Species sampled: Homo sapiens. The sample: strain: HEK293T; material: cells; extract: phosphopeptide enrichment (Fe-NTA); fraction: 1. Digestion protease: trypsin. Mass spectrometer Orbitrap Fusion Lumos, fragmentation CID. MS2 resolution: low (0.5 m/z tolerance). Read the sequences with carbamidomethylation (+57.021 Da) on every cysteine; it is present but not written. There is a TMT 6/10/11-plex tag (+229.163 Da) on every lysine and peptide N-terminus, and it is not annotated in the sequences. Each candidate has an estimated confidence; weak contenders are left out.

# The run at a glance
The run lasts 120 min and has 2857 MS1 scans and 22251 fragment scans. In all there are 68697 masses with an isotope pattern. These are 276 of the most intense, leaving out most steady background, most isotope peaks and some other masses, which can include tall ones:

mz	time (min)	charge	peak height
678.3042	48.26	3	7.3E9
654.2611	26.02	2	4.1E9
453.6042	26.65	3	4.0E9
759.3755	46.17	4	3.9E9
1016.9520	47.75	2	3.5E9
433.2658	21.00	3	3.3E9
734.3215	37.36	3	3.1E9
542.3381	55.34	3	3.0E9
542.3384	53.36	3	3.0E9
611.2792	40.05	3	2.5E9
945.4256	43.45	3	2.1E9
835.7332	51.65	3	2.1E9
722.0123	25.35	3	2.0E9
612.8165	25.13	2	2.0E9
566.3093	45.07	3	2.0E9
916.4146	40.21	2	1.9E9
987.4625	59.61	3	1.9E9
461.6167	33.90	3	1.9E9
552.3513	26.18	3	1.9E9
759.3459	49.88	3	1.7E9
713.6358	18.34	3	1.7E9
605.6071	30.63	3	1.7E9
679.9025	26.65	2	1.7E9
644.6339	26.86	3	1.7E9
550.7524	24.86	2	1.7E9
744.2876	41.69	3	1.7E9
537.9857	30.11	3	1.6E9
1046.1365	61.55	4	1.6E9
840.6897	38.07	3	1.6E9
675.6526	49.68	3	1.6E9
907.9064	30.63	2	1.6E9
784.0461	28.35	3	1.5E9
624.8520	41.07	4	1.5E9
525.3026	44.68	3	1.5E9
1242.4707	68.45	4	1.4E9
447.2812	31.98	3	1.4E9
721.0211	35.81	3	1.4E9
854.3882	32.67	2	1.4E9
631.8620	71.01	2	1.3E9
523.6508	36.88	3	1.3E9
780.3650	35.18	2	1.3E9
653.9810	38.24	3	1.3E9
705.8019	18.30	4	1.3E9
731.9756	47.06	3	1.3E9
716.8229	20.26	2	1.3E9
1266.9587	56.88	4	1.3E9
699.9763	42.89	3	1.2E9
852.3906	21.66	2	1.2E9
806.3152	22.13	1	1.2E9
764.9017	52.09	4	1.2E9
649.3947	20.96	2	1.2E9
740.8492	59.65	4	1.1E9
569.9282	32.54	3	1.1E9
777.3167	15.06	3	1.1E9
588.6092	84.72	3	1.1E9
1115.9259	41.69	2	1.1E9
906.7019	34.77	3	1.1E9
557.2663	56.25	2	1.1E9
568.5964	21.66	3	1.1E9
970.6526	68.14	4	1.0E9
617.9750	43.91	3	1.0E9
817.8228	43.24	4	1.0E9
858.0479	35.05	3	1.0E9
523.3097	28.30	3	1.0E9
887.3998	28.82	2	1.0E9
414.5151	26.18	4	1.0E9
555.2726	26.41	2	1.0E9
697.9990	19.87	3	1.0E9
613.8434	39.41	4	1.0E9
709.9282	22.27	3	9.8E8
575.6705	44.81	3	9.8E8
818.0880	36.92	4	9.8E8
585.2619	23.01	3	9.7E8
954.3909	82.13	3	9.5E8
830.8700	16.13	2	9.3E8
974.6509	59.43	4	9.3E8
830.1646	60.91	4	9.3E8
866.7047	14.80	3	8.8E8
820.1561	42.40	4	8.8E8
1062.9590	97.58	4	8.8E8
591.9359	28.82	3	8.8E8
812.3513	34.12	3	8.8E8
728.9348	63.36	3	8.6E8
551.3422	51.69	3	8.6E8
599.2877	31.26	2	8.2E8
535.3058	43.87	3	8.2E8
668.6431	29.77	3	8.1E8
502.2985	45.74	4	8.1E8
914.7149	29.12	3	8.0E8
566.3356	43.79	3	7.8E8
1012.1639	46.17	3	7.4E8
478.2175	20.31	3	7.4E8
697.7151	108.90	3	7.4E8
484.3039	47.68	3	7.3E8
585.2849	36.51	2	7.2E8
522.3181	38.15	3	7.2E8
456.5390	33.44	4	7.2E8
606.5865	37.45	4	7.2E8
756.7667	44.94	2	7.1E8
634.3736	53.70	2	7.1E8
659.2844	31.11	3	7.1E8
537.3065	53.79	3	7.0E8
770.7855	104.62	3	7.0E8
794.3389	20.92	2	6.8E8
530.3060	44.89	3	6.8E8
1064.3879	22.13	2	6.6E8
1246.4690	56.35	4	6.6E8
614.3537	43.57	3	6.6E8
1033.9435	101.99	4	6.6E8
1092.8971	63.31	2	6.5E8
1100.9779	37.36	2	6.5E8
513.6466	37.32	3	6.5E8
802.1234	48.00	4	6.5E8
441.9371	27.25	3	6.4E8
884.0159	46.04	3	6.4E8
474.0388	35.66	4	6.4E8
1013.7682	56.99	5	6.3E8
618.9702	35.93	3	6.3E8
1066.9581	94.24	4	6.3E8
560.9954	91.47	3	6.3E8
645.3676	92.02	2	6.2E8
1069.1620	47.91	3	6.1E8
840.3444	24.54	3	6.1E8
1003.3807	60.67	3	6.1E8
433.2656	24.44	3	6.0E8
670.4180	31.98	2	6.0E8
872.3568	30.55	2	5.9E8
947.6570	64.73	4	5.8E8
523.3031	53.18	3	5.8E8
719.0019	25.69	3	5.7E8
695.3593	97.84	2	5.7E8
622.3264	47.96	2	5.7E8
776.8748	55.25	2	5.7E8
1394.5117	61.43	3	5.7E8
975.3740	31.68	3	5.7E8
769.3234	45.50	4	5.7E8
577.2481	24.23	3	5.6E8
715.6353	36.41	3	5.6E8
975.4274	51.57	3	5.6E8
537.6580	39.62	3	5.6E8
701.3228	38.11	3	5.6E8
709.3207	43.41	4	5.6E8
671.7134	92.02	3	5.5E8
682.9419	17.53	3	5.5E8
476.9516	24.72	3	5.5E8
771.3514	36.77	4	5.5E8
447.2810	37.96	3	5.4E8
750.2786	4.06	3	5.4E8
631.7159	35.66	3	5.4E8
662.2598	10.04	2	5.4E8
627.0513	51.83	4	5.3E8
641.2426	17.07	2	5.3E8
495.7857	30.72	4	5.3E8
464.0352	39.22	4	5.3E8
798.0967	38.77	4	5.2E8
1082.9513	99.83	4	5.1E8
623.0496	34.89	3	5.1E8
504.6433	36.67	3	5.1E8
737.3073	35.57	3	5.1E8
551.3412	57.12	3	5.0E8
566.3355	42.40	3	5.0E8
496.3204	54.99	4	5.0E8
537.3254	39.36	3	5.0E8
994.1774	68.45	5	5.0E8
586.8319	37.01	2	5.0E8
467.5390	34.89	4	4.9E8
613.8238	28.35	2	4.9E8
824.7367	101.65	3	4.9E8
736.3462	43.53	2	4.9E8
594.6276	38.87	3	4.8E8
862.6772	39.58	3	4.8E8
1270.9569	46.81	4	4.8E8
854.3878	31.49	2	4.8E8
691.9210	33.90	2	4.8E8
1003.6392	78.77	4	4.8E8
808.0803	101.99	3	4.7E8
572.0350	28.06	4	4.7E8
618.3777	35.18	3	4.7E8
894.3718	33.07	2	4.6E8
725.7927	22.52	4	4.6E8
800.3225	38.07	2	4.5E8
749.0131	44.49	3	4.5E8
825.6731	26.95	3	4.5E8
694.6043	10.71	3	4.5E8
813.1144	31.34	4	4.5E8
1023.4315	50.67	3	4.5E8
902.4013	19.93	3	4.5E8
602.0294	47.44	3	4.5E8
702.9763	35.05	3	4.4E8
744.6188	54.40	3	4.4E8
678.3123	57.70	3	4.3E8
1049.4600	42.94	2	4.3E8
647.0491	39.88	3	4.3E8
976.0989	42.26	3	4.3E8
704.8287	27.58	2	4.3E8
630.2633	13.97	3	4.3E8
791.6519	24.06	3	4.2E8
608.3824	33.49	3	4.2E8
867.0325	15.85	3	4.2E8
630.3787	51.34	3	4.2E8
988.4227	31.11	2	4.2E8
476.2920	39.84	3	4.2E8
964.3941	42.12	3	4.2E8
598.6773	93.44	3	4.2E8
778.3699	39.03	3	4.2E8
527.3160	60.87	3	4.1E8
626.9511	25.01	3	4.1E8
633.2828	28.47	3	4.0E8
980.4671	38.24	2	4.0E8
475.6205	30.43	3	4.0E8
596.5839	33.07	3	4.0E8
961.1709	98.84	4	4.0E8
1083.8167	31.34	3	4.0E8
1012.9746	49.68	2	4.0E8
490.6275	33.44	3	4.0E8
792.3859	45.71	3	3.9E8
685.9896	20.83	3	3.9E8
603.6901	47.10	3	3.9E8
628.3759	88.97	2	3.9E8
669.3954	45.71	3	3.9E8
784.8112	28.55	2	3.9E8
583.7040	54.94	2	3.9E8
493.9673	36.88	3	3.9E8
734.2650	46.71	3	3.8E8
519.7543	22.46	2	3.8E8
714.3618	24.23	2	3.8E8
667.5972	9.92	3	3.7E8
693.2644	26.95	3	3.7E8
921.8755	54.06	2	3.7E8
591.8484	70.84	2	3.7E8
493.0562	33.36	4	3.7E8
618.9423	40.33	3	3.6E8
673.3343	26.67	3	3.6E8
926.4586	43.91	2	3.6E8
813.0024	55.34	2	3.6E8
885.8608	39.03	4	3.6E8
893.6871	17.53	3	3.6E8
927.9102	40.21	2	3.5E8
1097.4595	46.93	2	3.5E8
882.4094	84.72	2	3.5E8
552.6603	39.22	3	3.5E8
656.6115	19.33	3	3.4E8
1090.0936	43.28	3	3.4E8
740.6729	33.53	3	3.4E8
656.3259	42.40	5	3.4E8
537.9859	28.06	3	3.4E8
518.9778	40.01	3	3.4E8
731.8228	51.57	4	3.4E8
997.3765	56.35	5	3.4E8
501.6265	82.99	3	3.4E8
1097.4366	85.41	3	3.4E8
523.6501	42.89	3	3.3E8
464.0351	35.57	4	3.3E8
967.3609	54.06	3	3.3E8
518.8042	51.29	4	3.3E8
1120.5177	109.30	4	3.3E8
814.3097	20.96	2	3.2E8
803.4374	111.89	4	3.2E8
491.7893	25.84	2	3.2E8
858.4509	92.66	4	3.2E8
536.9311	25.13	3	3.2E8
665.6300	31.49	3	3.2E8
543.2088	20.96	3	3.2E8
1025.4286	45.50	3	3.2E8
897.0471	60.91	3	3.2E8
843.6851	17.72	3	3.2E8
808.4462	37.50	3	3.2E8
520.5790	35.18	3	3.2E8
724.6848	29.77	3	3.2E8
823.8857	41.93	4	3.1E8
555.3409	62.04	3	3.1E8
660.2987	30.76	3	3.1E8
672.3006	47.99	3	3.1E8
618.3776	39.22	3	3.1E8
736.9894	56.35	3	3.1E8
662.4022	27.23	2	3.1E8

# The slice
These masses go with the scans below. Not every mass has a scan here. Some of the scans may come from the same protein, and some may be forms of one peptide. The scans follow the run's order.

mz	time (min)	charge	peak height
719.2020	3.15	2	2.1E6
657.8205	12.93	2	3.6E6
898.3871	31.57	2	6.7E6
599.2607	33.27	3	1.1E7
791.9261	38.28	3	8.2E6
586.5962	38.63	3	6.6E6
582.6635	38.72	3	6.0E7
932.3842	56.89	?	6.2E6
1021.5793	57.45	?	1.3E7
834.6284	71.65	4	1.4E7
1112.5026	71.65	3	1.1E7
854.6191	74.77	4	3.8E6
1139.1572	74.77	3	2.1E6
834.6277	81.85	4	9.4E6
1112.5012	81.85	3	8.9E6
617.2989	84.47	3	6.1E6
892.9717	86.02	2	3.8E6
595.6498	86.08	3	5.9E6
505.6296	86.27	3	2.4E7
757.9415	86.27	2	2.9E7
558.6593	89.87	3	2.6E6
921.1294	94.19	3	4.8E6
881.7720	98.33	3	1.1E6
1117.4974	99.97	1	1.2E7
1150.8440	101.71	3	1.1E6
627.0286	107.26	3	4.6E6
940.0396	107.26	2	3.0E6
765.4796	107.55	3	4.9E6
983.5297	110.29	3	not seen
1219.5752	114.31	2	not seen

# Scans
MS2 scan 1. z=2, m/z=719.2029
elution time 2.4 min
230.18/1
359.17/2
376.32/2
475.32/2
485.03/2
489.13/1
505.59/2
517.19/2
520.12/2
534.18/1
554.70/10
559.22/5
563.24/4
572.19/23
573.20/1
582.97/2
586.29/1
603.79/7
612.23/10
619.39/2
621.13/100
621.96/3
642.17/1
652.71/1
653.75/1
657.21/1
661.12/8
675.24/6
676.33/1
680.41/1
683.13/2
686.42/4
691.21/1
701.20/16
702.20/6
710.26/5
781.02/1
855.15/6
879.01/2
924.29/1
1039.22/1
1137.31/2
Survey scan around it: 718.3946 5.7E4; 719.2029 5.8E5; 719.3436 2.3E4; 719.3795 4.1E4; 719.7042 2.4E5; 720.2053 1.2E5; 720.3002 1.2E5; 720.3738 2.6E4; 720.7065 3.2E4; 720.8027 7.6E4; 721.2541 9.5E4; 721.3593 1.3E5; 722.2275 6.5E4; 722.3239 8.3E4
Identified fragments:
855.15	b5
559.22	b3
710.26	precursor-18^2
582.97	y4
1137.31	b7
485.03	y4-98
879.01	y6
359.17	b1
642.17	b4-98
924.29	b6-98
781.02	y6-98
1039.22	b7-98
Likeliest peptide: EAET[Phospho]DS[Phospho]DS[Phospho]D
Confidence in the match: 85%
Lower-ranked matches: something else (prob. 15%)
Protein: U5 small nuclear ribonucleoprotein 200 kDa helicase (SNRNP200, O75643)

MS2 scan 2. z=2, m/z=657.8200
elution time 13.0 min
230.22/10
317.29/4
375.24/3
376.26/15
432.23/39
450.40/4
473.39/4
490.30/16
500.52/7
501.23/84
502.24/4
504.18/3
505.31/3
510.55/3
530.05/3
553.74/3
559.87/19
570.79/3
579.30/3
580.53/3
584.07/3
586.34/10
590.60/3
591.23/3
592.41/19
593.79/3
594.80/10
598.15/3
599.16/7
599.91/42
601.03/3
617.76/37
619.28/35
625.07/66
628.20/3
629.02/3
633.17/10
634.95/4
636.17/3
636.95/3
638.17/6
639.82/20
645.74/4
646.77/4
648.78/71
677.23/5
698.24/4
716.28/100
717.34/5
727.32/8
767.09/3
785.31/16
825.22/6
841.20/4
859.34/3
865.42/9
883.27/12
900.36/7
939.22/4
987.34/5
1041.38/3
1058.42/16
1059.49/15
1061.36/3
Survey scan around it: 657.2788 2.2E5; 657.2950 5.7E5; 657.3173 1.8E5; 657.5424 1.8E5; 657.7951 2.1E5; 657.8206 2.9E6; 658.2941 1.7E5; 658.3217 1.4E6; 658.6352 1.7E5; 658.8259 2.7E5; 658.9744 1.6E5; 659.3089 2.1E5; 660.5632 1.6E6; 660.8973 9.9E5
Identified fragments:
716.28	y4
501.23	b3-98
648.78	precursor-18^2
432.23	b2
619.28	y3
785.31	y5-98
490.30	y2
376.26	y1
883.27	y5
865.42	y5-18
727.32	b5-98
599.16	b3
900.36	y6-98
825.22	b5
717.34	y4 M+1
502.24	b3-98 M+1
841.20	b6-98
317.29	b1
939.22	b6
598.15	b4-98
Likeliest peptide: SDS[Phospho]PENK
Confidence in the match: 99%
Protein: WW domain-containing adapter protein with coiled-coil (WAC, Q9BTA9)

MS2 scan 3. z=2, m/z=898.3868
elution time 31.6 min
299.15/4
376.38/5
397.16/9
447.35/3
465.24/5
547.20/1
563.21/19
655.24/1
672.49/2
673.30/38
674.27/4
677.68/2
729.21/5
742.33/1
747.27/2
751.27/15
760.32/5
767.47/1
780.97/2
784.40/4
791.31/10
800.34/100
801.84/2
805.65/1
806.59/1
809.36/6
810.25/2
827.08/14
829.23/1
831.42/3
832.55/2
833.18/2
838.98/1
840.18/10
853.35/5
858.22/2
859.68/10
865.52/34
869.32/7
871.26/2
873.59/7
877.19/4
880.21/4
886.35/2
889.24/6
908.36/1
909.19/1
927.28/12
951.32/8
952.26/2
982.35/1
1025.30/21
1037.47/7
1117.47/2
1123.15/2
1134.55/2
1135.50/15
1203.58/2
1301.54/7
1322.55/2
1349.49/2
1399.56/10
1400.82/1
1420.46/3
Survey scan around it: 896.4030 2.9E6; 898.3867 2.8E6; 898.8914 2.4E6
Identified fragments:
673.30	y4
1025.30	b7-98
563.21	b3-98
1135.50	y8
1399.56	y10
397.16	b1
951.32	y6
1037.47	y8-98
1301.54	y10-98
889.24	precursor-18^2
376.38	y1
853.35	y6-98
674.27	y4 M+1
447.35	y2
1420.46	b10
1322.55	b10-98
747.27	b5-98
1349.49	b9
1117.47	y8-18
952.26	y6 M+1
Likeliest peptide: S[Phospho]PS[Phospho]PSPT[Phospho]PEAK
Confidence in the match: 65%
Lower-ranked matches: S[Phospho]PS[Phospho]PS[Phospho]PTPEAK (prob. 35%)
The site of the modification is ambiguous.
Protein: SWI/SNF complex subunit SMARCC2 (SMARCC2, Q8TAQ2)

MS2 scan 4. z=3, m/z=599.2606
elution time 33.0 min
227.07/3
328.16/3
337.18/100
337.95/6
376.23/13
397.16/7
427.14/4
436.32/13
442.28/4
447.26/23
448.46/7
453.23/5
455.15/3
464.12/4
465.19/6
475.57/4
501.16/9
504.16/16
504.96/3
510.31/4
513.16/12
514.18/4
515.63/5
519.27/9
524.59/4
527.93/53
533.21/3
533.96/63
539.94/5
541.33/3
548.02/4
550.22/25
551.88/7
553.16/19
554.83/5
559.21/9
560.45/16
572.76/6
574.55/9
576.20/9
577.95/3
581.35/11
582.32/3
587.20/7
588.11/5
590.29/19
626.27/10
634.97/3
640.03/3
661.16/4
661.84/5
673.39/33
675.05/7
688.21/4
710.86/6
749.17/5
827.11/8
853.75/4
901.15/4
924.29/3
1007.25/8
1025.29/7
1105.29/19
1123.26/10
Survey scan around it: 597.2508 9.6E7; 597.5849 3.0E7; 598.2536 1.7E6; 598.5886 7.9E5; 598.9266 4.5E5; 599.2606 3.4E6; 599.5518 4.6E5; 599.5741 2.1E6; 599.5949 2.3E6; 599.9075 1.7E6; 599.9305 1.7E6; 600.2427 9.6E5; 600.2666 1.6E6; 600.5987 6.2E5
Identified fragments:
337.18	y4^2
673.39	y4
447.26	y2
553.16	b7-18^2
1105.29	b7-18
436.32	y6^2
376.23	y1
513.16	b7-98^2
626.27	b9-98^2
1123.26	b7
559.21	y8-18^2 or y3-17
576.20	y3
519.27	y8-98^2
397.16	b1
1025.29	b7-98
710.86	b10^2
661.84	b10-98^2
661.16	b3
924.29	b6-98
Likeliest peptide: S[Phospho]PS[Phospho]PS[Phospho]PTPEAK
Confidence in the match: 95%
Protein: SWI/SNF complex subunit SMARCC2 (SMARCC2, Q8TAQ2)

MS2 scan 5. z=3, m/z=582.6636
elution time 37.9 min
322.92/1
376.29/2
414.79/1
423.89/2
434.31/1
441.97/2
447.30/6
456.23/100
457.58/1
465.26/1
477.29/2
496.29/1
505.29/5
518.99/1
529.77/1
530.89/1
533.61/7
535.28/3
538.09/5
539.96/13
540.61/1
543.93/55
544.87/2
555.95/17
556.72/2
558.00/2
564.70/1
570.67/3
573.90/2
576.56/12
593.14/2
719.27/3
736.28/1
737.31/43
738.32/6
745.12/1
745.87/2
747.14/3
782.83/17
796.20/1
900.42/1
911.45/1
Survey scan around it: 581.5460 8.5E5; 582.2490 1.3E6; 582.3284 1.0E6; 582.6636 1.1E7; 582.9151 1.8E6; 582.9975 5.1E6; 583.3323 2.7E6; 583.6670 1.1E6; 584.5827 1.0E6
Identified fragments:
456.23	b5-98^2
737.31	y4
576.56	precursor-18^3
738.32	y4 M+1
477.29	y2
376.29	y1
Likeliest peptide: KGPST[Phospho]PYTK
Confidence in the match: 95%
Protein: SWI/SNF complex subunit SMARCC2 (SMARCC2, Q8TAQ2)

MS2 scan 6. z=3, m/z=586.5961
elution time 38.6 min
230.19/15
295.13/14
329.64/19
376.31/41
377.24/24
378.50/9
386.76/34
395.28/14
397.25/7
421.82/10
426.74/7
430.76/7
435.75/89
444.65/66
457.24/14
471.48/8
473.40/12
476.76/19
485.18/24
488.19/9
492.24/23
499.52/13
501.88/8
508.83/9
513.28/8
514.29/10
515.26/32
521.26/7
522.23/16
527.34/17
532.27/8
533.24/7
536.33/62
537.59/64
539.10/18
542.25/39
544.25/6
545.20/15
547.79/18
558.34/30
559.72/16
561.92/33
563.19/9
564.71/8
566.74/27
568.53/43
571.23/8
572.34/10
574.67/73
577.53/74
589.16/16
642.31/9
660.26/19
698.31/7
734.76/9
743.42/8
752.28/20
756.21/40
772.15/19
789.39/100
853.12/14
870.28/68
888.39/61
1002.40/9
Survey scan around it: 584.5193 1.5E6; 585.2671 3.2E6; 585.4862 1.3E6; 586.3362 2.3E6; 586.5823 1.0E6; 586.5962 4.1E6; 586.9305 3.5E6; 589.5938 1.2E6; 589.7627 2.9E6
Identified fragments:
789.39	b5
435.75	y7^2
870.28	y7
444.65	b6^2
536.33	b8-98^2
888.39	b6
756.21	y6
386.76	y7-98^2
558.34	y10-98^2
485.18	y8^2
492.24	y4
329.64	y6-98^2
660.26	b4
527.34	b3-18
589.16	y5
545.20	b3
295.13	y5^2
642.31	b10-98^2 or b4-18
734.76	b11^2
378.50	y6^2
1002.40	b7
501.88	b7^2
571.23	y5-18
743.42	b12-98^2
426.74	y7-18^2
Likeliest peptide: TLTDEVNS[Phospho]PDSDR
Confidence in the match: 99%
Protein: SWI/SNF complex subunit SMARCC2 (SMARCC2, Q8TAQ2)

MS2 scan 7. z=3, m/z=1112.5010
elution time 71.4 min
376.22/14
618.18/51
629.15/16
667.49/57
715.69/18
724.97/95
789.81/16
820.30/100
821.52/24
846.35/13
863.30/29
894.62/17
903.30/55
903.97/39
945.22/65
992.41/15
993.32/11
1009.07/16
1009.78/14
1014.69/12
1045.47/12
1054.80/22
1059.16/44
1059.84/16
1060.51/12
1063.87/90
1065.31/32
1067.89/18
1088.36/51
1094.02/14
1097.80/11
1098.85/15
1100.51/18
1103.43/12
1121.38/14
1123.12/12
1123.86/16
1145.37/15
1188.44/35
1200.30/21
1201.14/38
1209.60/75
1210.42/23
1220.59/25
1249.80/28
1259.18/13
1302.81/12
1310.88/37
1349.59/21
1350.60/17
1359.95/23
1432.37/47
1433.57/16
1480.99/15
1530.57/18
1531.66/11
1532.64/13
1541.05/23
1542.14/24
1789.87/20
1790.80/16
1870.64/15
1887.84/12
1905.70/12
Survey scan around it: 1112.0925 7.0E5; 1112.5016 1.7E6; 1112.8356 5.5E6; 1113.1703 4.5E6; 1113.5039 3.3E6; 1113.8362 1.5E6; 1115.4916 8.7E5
Identified fragments:
820.30	b6
724.97	b11^2
1209.60	y18-98^2
945.22	y21^3 or b15-98^2
667.49	b10^2
903.30	b14^2
1088.36	b8-17
618.18	b4
1310.88	y20-98^2
1188.44	b19-98^2
863.30	y5
1220.59	y8
1359.95	y20^2
1349.59	y9
1530.57	y10
1350.60	y9 M+1
1059.84	y15^2
1123.86	b18-98^2
789.81	b12^2
1098.85	b17-18^2
1480.99	b23^2
992.41	y6
376.22	y1
1121.38	y7
846.35	y5-17 or b13^2
1103.43	y7-18
1302.81	b21-98^2
1887.84	y13
993.32	y6 M+1
1531.66	y10 M+1
Likeliest peptide: TATDSDERIDDEIDT[Phospho]EVEETQEEK
Confidence in the match: 98%
Protein: Zinc finger CCCH domain-containing protein 8 (ZC3H8, Q8N5P1)

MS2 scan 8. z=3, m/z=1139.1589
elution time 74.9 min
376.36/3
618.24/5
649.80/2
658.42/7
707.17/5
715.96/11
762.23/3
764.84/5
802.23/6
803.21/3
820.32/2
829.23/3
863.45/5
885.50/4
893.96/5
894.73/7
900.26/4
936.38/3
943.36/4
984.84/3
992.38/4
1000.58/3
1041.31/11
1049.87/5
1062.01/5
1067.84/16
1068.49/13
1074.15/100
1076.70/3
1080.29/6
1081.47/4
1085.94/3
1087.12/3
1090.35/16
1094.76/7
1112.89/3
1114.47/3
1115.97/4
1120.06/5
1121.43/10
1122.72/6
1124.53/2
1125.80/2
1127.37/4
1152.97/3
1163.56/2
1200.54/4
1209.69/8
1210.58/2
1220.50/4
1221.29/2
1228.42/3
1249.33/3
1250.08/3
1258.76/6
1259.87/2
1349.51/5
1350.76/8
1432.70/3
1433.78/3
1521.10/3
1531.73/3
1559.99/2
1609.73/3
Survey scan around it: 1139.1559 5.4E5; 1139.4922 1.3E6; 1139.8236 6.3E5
Against scan 7, this peptide measures about 79.97 Da heavier. Shared peaks include that scan's b4, y1, y5, y6, y7, y8 and y9. Shifted by that mass, divided by the ion's charge: that scan's b6 to 900.26, b14^2 to 943.36.
Identified fragments:
1090.35	b16-17^2
715.96	b11-98^2
1121.43	y7
1209.69	y18-98^2
658.42	b10-98^2
802.23	b6-98
1258.76	y18^2
618.24	b4
1349.51	y9
863.45	y5
1115.97	y16^2
1200.54	b9-98
992.38	y6
1220.50	y8
943.36	b14^2
900.26	b6
1432.70	y10-98
1433.78	y10-98 M+1
376.36	y1
762.23	y4
803.21	b6-98 M+1
829.23	b12^2
984.84	b15-98^2
1163.56	b18-98^2
Likeliest peptide: TATDS[Phospho]DERIDDEIDT[Phospho]EVEETQEEK
Confidence in the match: 80%
Lower-ranked matches: T[Phospho]ATDSDERIDDEIDT[Phospho]EVEETQEEK (prob. 10%); TAT[Phospho]DSDERIDDEIDT[Phospho]EVEETQEEK (prob. 5%)
The site of the modification is ambiguous.
Protein: Zinc finger CCCH domain-containing protein 8 (ZC3H8, Q8N5P1)

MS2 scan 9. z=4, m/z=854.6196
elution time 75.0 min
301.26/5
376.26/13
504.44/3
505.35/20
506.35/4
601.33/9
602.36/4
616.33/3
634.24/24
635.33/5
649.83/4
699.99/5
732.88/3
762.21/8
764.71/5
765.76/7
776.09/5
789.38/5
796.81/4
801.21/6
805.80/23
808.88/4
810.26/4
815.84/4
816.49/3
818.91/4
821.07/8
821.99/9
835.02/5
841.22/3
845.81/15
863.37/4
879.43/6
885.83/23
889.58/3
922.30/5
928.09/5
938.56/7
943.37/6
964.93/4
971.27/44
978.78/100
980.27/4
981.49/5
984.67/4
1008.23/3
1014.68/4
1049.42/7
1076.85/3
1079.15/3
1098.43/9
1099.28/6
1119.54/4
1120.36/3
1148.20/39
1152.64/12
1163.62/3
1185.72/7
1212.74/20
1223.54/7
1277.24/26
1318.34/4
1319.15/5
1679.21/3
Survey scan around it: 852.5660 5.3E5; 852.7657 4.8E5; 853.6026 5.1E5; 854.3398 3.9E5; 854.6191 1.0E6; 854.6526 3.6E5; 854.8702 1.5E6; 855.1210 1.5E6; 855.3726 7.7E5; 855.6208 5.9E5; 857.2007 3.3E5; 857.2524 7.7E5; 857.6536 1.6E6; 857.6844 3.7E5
Compared with scan 7, the neutral mass is about 79.97 Da heavier. Recurring here: that scan's y1 and y5. Shifted by that mass, divided by the ion's charge: that scan's b14^2 to 943.37.
Identified fragments:
971.27	b22^3 or y21^3
1148.20	b17^2
1277.24	b19^2
634.24	y3
885.83	b13^2
505.35	y2
1212.74	b18^2
376.26	y1
1098.43	b16^2
762.21	y4
1049.42	b16-98^2
943.37	b14^2
635.33	y3 M+1
863.37	y5
649.83	b9^2
506.35	y2 M+1
1163.62	b18-98^2
616.33	y3-18
Likeliest peptide: TATDS[Phospho]DERIDDEIDT[Phospho]EVEETQEEK
Confidence in the match: 60%
Lower-ranked matches: TAT[Phospho]DSDERIDDEIDT[Phospho]EVEETQEEK (prob. 20%); T[Phospho]ATDSDERIDDEIDT[Phospho]EVEETQEEK (prob. 15%)
The site of the modification is ambiguous.
Protein: Zinc finger CCCH domain-containing protein 8 (ZC3H8, Q8N5P1)

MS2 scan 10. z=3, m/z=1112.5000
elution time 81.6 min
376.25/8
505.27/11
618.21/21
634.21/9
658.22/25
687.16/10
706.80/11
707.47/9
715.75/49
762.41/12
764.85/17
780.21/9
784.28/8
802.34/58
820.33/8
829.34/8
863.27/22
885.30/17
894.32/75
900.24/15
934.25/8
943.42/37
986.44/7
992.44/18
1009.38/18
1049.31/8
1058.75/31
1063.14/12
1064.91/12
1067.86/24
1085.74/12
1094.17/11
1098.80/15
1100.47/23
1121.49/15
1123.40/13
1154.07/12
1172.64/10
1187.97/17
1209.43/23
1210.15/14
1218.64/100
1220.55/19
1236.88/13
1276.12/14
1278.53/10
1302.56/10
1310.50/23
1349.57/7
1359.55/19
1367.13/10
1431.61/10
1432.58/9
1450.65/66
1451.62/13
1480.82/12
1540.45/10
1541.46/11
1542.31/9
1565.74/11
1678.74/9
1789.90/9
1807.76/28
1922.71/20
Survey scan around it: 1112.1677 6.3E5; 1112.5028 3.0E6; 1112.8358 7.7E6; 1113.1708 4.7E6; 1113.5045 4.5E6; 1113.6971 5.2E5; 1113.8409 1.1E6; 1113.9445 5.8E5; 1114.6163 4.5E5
Same precursor as scan 7, but 10 min later. A modification may sit on another residue here, which would move the fragments between the two sites. Recurring here: scan 7's b23^2, y1, y5, y6, y7, y8, y9 and y20^2.
Identified fragments:
1218.64	y18^2
894.32	b14-98^2
1450.65	y10
802.34	b6-98
715.75	b11-98^2
943.42	b14^2
1058.75	b16^2 or b17-98^2
1807.76	y13
658.22	b10-98^2
1310.50	y20-98^2
863.27	y5
618.21	b4
1922.71	y14
1359.55	y20^2
1220.55	y8
1009.38	b16-98^2
992.44	y6
1187.97	b19-98^2
764.85	b11^2
1121.49	y7
900.24	b6
1276.12	y19^2
1236.88	b19^2
1451.62	y10 M+1
1123.40	b18-98^2
1154.07	y17^2
1480.82	b23^2
762.41	y4
1565.74	y11
505.27	y2
1431.61	b23-98^2
1172.64	b18^2
1278.53	b20-18^2
1367.13	b22-98^2
1302.56	b21-98^2
1678.74	y12
707.47	b10^2
634.21	y3
780.21	b12-98^2
1049.31	b16-18^2
376.25	y1
820.33	b12-18^2
829.34	b12^2
1349.57	y9
Likeliest peptide: TATDS[Phospho]DERIDDEIDTEVEETQEEK
Confidence in the match: 85%
Lower-ranked matches: T[Phospho]ATDSDERIDDEIDTEVEETQEEK (prob. 10%)
The site of the modification is ambiguous.
Protein: Zinc finger CCCH domain-containing protein 8 (ZC3H8, Q8N5P1)

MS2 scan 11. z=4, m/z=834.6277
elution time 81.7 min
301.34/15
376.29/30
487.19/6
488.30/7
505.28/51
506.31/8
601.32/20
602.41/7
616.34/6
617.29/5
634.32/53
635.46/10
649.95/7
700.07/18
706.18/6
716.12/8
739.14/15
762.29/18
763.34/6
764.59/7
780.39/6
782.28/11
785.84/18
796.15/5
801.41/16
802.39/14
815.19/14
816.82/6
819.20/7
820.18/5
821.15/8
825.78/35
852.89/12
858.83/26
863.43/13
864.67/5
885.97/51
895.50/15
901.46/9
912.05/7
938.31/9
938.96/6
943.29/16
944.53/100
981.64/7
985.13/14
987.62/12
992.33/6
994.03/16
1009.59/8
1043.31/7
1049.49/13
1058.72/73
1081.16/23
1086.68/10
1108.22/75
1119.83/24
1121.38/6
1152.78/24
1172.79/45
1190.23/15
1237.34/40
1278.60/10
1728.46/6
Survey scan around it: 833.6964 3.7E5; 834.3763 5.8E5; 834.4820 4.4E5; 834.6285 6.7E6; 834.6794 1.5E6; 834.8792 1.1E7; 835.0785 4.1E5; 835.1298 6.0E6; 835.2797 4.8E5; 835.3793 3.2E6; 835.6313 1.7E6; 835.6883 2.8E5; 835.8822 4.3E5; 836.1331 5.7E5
Identified fragments:
1108.22	b17^2
1058.72	b16^2
634.32	y3
885.97	b13^2
505.28	y2
1172.79	b18^2
1237.34	b19^2
376.29	y1
762.29	y4
994.03	b15^2
943.29	b14^2
895.50	y13-18^2
985.13	b15-18^2
1049.49	b16-18^2
863.43	y5
1278.60	b20-18^2
635.46	y3 M+1
716.12	b11-98^2
1009.59	b16-98^2
506.31	y2 M+1
649.95	b9^2
488.30	y2-17
487.19	y2-18
763.34	y4 M+1
992.33	y6
1121.38	y7
616.34	y3-18
780.39	b12-98^2
Likeliest peptide: TATDS[Phospho]DERIDDEIDTEVEETQEEK
Confidence in the match: 50%
Lower-ranked matches: T[Phospho]ATDSDERIDDEIDTEVEETQEEK (prob. 30%); TAT[Phospho]DSDERIDDEIDTEVEETQEEK (prob. 20%)
The site of the modification is ambiguous.
Protein: Zinc finger CCCH domain-containing protein 8 (ZC3H8, Q8N5P1)

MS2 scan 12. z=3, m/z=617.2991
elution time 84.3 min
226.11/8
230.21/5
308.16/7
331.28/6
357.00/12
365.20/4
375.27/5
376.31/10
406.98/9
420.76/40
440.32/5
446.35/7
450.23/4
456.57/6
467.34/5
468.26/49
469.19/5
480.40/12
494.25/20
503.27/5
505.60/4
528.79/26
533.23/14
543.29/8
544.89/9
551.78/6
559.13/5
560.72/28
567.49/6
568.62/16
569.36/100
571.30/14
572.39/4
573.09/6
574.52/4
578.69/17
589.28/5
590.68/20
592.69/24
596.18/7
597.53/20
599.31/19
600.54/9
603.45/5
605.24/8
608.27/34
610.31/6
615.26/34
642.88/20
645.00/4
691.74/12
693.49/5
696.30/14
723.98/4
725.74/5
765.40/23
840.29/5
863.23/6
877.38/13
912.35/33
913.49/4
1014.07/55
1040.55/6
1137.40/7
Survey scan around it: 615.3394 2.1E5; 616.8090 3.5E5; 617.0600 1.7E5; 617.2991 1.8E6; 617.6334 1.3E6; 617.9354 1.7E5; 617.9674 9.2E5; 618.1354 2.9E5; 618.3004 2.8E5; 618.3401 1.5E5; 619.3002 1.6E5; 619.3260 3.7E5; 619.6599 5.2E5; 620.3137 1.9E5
Identified fragments:
468.26	b2
420.76	b5^2
615.26	b3
912.35	y8-98
560.72	y9-18^2
528.79	b7-98^2
765.40	y7-98
494.25	b6^2
642.88	y11-98^2
568.62	b7-18^2
533.23	y5
696.30	y6
691.74	y11^2
357.00	b4^2 or y3-18
308.16	b3^2
446.35	y4
1040.55	y9-98
331.28	b1
610.31	b8-98^2
863.23	y7
440.32	a2
469.19	b2 M+1
840.29	b5
375.27	y3
450.23	b2-18
505.60	y8^2
913.49	y8-98 M+1
Likeliest peptide: THFPQFS[Phospho]YSASIR
Confidence in the match: 99%
Protein: RAC-beta serine/threonine-protein kinase (AKT2, P31751)

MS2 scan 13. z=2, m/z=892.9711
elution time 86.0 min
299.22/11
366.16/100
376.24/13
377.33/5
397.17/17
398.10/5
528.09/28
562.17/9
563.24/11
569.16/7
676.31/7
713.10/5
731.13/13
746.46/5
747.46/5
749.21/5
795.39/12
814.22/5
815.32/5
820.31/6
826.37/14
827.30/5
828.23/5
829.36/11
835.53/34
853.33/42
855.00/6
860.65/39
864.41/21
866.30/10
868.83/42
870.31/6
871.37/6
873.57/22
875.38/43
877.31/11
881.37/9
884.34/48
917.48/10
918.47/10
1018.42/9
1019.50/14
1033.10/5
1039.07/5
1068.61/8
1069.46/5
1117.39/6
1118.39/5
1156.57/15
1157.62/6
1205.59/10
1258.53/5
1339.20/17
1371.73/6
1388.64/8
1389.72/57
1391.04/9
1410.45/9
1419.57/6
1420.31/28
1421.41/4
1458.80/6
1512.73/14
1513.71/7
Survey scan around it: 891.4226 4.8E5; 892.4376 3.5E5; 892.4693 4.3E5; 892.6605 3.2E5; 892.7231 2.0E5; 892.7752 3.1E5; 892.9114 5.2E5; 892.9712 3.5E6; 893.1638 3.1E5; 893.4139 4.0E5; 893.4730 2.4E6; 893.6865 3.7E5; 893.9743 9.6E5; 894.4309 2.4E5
Identified fragments:
884.34	precursor-18^2
860.65	y5
397.17	b1
376.24	y1
563.24	b3-18
917.48	y6
1205.59	b10-18
562.17	y2
1018.42	y7
1388.64	y11
1371.73	y11-17
746.46	y4
398.10	b1 M+1
749.21	b5-18
Likeliest peptide: S[Phospho]PSSVTGNALWK
Confidence in the match: 98%
Protein: Telomeric repeat-binding factor 2-interacting protein 1 (TERF2IP, Q9NYB0)

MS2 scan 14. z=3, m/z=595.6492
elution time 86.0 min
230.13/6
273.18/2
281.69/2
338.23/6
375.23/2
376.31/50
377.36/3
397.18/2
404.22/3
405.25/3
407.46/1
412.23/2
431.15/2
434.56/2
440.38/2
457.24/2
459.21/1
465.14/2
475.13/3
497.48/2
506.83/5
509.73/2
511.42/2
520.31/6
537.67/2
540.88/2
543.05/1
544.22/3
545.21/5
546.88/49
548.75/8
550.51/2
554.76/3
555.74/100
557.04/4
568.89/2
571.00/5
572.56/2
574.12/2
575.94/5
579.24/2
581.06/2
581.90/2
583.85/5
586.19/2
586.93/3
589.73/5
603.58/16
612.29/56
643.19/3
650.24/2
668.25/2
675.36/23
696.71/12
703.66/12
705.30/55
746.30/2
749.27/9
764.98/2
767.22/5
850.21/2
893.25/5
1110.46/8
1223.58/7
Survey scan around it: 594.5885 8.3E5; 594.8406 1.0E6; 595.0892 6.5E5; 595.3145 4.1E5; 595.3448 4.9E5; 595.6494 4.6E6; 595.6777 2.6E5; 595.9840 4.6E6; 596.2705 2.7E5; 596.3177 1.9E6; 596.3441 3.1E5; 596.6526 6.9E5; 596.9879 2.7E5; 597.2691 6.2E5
Identified fragments:
555.74	b9^2
612.29	b10^2
705.30	b11^2
376.31	y1
546.88	b9-18^2
675.36	y3
696.71	b11-18^2 or b11-17^2
749.27	b5-18
1110.46	b9
1223.58	b10
520.31	b8^2
338.23	y3^2
545.21	y2-17
767.22	b5
506.83	b9-98^2
544.22	y2-18
377.36	y1 M+1
397.18	b1
Likeliest peptide: S[Phospho]PSSVTGNALWK
Confidence in the match: 85%
Lower-ranked matches: SPS[Phospho]SVTGNALWK (prob. 10%)
The site of the modification is ambiguous.
Protein: Telomeric repeat-binding factor 2-interacting protein 1 (TERF2IP, Q9NYB0)

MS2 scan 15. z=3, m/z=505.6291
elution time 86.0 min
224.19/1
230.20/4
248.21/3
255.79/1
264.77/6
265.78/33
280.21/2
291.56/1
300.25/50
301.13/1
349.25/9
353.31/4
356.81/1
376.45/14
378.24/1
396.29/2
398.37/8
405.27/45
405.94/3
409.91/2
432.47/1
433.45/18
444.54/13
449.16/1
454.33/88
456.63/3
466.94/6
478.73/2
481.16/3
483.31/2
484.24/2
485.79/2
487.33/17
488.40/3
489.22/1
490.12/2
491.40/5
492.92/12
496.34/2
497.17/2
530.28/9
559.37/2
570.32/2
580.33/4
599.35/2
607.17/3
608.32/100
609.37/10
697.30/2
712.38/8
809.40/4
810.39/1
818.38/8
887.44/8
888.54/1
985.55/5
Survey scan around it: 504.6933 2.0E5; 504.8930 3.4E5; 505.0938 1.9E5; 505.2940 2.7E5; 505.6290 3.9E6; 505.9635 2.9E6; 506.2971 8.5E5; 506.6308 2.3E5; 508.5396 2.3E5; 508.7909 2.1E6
Identified fragments:
608.32	b4
454.33	y6^2
300.25	y4-98^2
405.27	y6-98^2 or y5^2
265.78	y3^2
433.45	y2
376.45	y1
444.54	b7-98^2
492.92	b8-98^2
609.37	b4 M+1
530.28	y3
349.25	y4^2
712.38	y5-98
887.44	b7-98
818.38	b6
398.37	b2
985.55	b7
353.31	b5^2
809.40	y6-98
559.37	y8^2
409.91	b6^2
697.30	y4
599.35	y4-98
888.54	b7-98 M+1
Likeliest peptide: PAPLPLS[Phospho]PGK
Confidence in the match: 99%
Protein: Transcription factor Sp2 (SP2, Q02086)

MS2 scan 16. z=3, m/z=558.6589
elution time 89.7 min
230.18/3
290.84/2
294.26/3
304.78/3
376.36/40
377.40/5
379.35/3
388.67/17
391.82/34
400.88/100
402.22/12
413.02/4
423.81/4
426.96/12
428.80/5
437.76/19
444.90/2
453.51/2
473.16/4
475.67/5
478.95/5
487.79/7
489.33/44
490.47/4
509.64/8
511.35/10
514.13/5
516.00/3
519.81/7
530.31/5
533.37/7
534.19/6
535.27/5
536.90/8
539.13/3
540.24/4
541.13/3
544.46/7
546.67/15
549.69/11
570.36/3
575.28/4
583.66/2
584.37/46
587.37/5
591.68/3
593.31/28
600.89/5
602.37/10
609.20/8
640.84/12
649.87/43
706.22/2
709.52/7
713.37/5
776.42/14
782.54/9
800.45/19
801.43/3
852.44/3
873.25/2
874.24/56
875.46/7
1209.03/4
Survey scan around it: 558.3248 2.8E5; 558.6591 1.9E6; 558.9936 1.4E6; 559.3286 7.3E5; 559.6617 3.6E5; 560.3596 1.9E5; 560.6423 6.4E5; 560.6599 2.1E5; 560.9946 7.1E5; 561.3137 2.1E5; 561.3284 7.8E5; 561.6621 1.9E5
Identified fragments:
400.88	y5^2
874.24	b6
489.33	y2
649.87	b10^2
376.36	y1
391.82	y5-18^2
593.31	b9^2
800.45	y5
437.76	b6^2
388.67	b6-98^2
776.42	b6-98
402.22	b5^2
640.84	b10-18^2
602.37	y3
511.35	b3-98
782.54	y5-18
536.90	b8^2
609.20	b3
487.79	b8-98^2
533.37	y8^2
544.46	b9-98^2
600.89	b10-98^2
377.40	y1 M+1
490.47	y2 M+1
801.43	y5 M+1
706.22	b4
Likeliest peptide: T[Phospho]PTPPAPTLLK
Confidence in the match: 75%
Lower-ranked matches: TPT[Phospho]PPAPTLLK (prob. 25%)
The site of the modification is ambiguous.
Protein: Nuclear receptor coactivator 6 (NCOA6, Q14686)

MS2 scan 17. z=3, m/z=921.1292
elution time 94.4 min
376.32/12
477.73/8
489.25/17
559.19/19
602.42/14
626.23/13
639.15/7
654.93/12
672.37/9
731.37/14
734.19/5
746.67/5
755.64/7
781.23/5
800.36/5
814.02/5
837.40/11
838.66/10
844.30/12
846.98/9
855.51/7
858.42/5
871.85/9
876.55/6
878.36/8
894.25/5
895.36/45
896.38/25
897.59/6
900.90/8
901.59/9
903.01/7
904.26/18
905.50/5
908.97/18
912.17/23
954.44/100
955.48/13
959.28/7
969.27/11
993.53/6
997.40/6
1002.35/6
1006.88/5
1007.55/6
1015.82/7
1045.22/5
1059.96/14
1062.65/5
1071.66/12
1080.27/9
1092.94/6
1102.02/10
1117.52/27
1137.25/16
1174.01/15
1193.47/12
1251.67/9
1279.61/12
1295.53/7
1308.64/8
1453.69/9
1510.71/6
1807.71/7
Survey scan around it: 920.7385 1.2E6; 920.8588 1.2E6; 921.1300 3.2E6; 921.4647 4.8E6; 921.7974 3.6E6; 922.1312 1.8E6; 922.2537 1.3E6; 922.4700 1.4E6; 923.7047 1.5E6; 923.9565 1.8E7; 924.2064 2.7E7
Identified fragments:
954.44	y10
895.36	b17-18^2
912.17	b6
559.19	y5
904.26	b17^2 or b18-98^2
626.23	y13^2
955.48	y10 M+1
654.93	y14^2
969.27	b7
1102.02	b22^2 or b23-98^2
672.37	y6
1453.69	b13
1251.67	y13
1308.64	y14
477.73	y10^2
1295.53	b11
1807.71	b17
855.51	b17-98^2
1510.71	b14
1092.94	b22-18^2
894.25	b6-18
800.36	y8
734.19	y16^2
746.67	b14-18^2
Likeliest peptide: MTSS[Phospho]PVGPGTASAGPSLPGGALPTSVR
Confidence in the match: 70%
Lower-ranked matches: MTS[Phospho]SPVGPGTASAGPSLPGGALPTSVR (prob. 15%); MT[Phospho]SSPVGPGTASAGPSLPGGALPTSVR (prob. 5%)
The site of the modification is ambiguous.
Protein: Nuclear receptor coactivator 6 (NCOA6, Q14686)

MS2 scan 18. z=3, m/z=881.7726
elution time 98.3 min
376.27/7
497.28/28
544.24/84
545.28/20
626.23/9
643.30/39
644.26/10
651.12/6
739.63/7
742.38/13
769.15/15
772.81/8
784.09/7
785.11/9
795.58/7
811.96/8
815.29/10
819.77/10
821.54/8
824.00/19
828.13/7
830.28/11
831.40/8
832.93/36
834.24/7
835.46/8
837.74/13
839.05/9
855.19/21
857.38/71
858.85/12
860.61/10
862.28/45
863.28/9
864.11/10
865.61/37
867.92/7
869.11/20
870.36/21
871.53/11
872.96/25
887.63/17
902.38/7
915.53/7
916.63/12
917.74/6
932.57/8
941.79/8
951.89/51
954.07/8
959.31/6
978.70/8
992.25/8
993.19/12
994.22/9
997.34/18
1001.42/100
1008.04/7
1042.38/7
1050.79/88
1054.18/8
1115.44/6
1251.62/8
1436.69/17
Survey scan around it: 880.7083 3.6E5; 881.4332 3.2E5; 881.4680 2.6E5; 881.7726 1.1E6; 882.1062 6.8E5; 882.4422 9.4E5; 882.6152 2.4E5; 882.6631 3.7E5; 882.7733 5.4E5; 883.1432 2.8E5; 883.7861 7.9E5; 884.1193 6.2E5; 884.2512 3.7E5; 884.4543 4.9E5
Identified fragments:
1001.42	y10
1050.79	b19^2
544.24	y5
951.89	b17^2 or b18-98^2
643.30	y6
497.28	b3
870.36	y9
545.28	y5 M+1
824.00	y16^2
997.34	b8
887.63	b15^2 or y17^2
742.38	y7
871.53	y9 M+1
644.26	y6 M+1
815.29	y16-17^2 or y16-18^2
626.23	y6-17
772.81	b14-98^2
902.38	b17-98^2
1115.44	y11
Likeliest peptide: GPIPSGMQGPS[Phospho]PINMGAVVPQGSR
Confidence in the match: 90%
Protein: Cleavage stimulation factor subunit 2 (CSTF2, P33240)

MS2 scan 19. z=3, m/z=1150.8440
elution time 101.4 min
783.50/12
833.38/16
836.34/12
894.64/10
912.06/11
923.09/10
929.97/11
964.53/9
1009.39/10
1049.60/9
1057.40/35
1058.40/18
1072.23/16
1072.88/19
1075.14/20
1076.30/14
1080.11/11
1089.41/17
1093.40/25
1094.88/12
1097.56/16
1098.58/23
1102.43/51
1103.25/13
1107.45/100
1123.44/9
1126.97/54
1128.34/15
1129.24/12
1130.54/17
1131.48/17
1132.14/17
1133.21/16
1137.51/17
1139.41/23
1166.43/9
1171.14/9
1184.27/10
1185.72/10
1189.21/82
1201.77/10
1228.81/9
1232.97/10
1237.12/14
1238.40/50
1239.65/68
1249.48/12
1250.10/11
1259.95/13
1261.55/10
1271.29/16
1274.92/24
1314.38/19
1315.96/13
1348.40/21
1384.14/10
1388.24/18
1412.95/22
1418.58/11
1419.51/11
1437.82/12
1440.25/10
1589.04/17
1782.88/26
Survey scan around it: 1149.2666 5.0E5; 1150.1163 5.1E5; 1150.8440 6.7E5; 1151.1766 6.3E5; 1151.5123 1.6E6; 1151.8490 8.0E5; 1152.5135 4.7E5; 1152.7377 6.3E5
Identified fragments:
1107.45	y21^2
1238.40	b8
1057.40	b7-18
1097.56	y10
836.34	y7
783.50	y14^2
1418.58	y13
1419.51	y13 M+1
894.64	b15-98^2
964.53	y18^2
Likeliest peptide: SS[Phospho]LDLSYYPTSSSTSFM[Oxidation]SSSSSSSSWLTR
Confidence in the match: 40%
Lower-ranked matches: S[Phospho]SLDLSYYPTSSSTSFM[Oxidation]SSSSSSSSWLTR (prob. 20%); SSLDLS[Phospho]YYPTSSSTSFM[Oxidation]SSSSSSSSWLTR (prob. 20%); something else (prob. 20%)
The site of the modification is ambiguous.
Protein: Emerin (EMD, P50402)

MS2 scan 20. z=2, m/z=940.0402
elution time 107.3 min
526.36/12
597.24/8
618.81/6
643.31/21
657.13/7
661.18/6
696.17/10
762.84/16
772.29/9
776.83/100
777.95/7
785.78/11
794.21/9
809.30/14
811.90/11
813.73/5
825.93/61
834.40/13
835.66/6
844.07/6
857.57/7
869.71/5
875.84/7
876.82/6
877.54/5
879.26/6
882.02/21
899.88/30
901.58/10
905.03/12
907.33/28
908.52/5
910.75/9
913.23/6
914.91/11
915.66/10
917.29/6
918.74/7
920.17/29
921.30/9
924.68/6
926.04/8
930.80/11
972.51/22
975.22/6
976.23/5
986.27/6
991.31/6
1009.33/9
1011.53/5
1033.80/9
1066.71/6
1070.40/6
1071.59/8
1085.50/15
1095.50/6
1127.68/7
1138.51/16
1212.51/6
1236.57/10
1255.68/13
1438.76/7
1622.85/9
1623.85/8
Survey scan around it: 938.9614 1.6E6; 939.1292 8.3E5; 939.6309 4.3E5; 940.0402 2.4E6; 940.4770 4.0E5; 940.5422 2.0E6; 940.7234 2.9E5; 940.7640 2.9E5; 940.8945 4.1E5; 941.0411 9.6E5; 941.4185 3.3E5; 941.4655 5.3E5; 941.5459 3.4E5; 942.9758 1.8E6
Identified fragments:
776.83	b12-98^2
825.93	b13-98^2 or b12^2
907.33	b7
972.51	y7
643.31	y4
1138.51	b10-98
1085.50	y8
809.30	b7-98
1255.68	y10
526.36	b4-98
930.80	precursor-18^2
1236.57	b10
1622.85	a12
794.21	b6
772.29	y5
597.24	b5-98
1438.76	y13-98
908.52	b7 M+1
Likeliest peptide: LGGS[Phospho]AVISLEGKPL
Confidence in the match: 99%
Protein: Cofilin-1 (CFL1, P23528)

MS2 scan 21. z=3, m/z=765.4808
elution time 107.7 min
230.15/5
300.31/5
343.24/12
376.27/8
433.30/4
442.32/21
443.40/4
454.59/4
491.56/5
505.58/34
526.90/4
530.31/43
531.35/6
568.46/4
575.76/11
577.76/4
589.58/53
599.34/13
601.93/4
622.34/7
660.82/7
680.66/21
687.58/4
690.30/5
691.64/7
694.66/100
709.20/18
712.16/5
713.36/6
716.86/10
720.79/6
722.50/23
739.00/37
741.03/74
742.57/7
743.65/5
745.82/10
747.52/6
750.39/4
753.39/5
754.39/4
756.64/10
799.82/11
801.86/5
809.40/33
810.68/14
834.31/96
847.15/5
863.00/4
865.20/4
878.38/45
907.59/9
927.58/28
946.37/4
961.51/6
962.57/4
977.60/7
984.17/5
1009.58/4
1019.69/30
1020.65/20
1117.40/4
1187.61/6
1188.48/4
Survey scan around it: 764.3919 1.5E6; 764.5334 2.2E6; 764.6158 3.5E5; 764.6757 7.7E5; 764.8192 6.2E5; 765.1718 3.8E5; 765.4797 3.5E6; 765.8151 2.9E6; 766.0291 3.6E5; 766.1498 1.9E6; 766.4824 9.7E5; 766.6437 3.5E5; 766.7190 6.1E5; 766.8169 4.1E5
Compared with scan 15, the neutral mass is about 779.56 Da heavier. Recurring here: that scan's y1, y2 and y3. Shifted by that mass, divided by the ion's charge: that scan's b6^2 to 799.82 (b11^2 here).
Identified fragments:
694.66	b9^2
834.31	b12-98^2
589.58	b7^2
878.38	y12^2 or y13-98^2
530.31	y3
505.58	b5^2
809.40	y6-98
1019.69	y8-98
442.32	b2
810.68	y5
599.34	y4-98
343.24	b1
799.82	b11^2
907.59	y6
376.27	y1
531.35	y3 M+1
300.31	y4-98^2
433.30	y2
443.40	b2 M+1
Likeliest peptide: LVPIKPAPLPLS[Phospho]PGK
Confidence in the match: 99%
Protein: Transcription factor Sp2 (SP2, Q02086)

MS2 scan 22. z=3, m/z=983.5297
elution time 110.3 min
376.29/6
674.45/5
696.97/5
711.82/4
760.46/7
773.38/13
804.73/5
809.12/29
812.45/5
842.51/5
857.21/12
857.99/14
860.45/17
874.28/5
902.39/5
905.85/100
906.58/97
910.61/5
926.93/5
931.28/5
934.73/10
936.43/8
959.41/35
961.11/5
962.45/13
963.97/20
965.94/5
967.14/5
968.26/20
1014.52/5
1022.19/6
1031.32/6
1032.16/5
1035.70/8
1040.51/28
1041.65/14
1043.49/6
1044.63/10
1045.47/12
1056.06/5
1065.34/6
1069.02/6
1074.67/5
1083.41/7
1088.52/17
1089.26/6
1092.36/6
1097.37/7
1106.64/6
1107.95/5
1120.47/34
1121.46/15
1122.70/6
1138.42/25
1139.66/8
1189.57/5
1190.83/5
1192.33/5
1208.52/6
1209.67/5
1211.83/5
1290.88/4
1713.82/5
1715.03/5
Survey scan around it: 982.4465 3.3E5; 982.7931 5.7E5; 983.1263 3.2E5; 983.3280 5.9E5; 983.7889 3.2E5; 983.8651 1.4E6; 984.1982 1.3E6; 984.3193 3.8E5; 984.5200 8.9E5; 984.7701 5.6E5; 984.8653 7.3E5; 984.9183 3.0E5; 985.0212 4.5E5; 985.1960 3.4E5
Identified fragments:
905.85	y18^2
1120.47	b8-18
809.12	y16^2
1040.51	b8-98
1138.42	y22^2 or b8
1088.52	y21^2
860.45	b15-98^2
1121.46	b8-18 M+1
1041.65	b8-98 M+1
773.38	b5
857.21	y17^2
1044.63	b19-98^2
760.46	y15^2
1014.52	b17^2
842.51	b6-98
674.45	b4
1713.82	y17
711.82	y14^2
Likeliest peptide: TPVFVS[Phospho]PTPPPPPPPLPSALSTSSLR
Confidence in the match: 85%
Lower-ranked matches: TPVFVSPT[Phospho]PPPPPPPLPSALSTSSLR (prob. 5%)
The site of the modification is ambiguous.
Protein: Actin-binding protein WASF1 (WASF1, Q92558)

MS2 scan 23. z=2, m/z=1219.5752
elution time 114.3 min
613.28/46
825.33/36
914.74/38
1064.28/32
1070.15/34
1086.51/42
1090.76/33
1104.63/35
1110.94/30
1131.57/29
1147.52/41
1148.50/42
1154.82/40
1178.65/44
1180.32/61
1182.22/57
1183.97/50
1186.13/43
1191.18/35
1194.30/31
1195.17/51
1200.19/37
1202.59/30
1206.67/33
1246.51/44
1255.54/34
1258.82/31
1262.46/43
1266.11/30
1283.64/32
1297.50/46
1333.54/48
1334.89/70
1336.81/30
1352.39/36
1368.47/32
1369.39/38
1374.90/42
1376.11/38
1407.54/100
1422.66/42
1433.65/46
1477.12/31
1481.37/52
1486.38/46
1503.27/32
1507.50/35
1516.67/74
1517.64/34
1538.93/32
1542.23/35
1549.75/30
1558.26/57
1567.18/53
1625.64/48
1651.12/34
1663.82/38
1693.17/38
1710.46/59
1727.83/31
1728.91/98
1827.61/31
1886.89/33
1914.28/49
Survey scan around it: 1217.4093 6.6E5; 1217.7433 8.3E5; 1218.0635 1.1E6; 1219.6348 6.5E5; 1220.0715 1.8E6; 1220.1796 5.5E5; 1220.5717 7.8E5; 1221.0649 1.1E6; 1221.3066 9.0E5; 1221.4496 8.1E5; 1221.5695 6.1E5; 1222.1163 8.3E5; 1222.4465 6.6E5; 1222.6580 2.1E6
Identified fragments:
1516.67	y12
613.28	b4-98
1255.54	y10
1517.64	y12 M+1
1727.83	y14
Likeliest peptide: SNIS[Phospho]PNFNFMGQLLDFER
Confidence in the match: 55%
Lower-ranked matches: something else (prob. 45%)
Protein: Dual specificity protein phosphatase 9 (DUSP9, Q99956) (or a close relative), if the peptide is right

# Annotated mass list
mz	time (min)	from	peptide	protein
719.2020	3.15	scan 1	EAET[Phospho]DS[Phospho]DS[Phospho]D	SNRNP200
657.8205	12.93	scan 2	SDS[Phospho]PENK	WAC
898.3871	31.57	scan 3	S[Phospho]PS[Phospho]PSPT[Phospho]PEAK (site uncertain)	SMARCC2
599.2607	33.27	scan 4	S[Phospho]PS[Phospho]PS[Phospho]PTPEAK	SMARCC2
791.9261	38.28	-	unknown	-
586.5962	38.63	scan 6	TLTDEVNS[Phospho]PDSDR	SMARCC2
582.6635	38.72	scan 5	KGPST[Phospho]PYTK	SMARCC2
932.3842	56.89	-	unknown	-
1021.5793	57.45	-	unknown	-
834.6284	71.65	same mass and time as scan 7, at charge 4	TATDSDERIDDEIDT[Phospho]EVEETQEEK	ZC3H8
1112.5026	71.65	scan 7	TATDSDERIDDEIDT[Phospho]EVEETQEEK	ZC3H8
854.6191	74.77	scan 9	TATDS[Phospho]DERIDDEIDT[Phospho]EVEETQEEK (site uncertain)	ZC3H8
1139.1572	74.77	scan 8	TATDS[Phospho]DERIDDEIDT[Phospho]EVEETQEEK (site uncertain)	ZC3H8
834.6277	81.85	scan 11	TATDS[Phospho]DERIDDEIDTEVEETQEEK (site uncertain)	ZC3H8
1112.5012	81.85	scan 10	TATDS[Phospho]DERIDDEIDTEVEETQEEK (site uncertain)	ZC3H8
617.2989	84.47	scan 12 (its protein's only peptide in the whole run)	THFPQFS[Phospho]YSASIR	AKT2 (rests on one peptide)
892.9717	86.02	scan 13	S[Phospho]PSSVTGNALWK	TERF2IP
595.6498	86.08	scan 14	S[Phospho]PSSVTGNALWK (site uncertain)	TERF2IP
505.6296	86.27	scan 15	PAPLPLS[Phospho]PGK	SP2
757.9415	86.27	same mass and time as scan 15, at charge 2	PAPLPLS[Phospho]PGK	SP2
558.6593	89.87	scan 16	T[Phospho]PTPPAPTLLK (site uncertain)	NCOA6
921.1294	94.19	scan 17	MTSS[Phospho]PVGPGTASAGPSLPGGALPTSVR (site uncertain)	NCOA6
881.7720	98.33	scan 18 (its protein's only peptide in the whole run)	GPIPSGMQGPS[Phospho]PINMGAVVPQGSR	CSTF2 (rests on one peptide)
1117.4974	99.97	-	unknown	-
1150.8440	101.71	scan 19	SS[Phospho]LDLSYYPTSSSTSFM[Oxidation]SSSSSSSSWLTR (site uncertain)	EMD
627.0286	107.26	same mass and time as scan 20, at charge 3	LGGS[Phospho]AVISLEGKPL	CFL1
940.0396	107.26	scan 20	LGGS[Phospho]AVISLEGKPL	CFL1
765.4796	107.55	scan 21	LVPIKPAPLPLS[Phospho]PGK	SP2
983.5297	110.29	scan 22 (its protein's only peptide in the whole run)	TPVFVS[Phospho]PTPPPPPPPLPSALSTSSLR (site uncertain)	WASF1 (rests on one peptide)
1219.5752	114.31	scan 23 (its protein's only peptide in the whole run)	SNIS[Phospho]PNFNFMGQLLDFER (uncertain)	DUSP9 (or a close relative), if the peptide is right (rests on one peptide)

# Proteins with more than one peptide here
- Scans 3, 4, 5 and 6: 3 peptides of SWI/SNF complex subunit SMARCC2 (SMARCC2, Q8TAQ2). These scans cover residues 276-288, 302-312 and 318-326 of its 1214 residues.
- Scans 15 and 21: 2 peptides of Transcription factor Sp2 (SP2, Q02086). These scans cover residues 67-81 of its 613 residues.
- Scans 16 and 17: 2 peptides of Nuclear receptor coactivator 6 (NCOA6, Q14686). These scans cover residues 1878-1915 of its 2063 residues.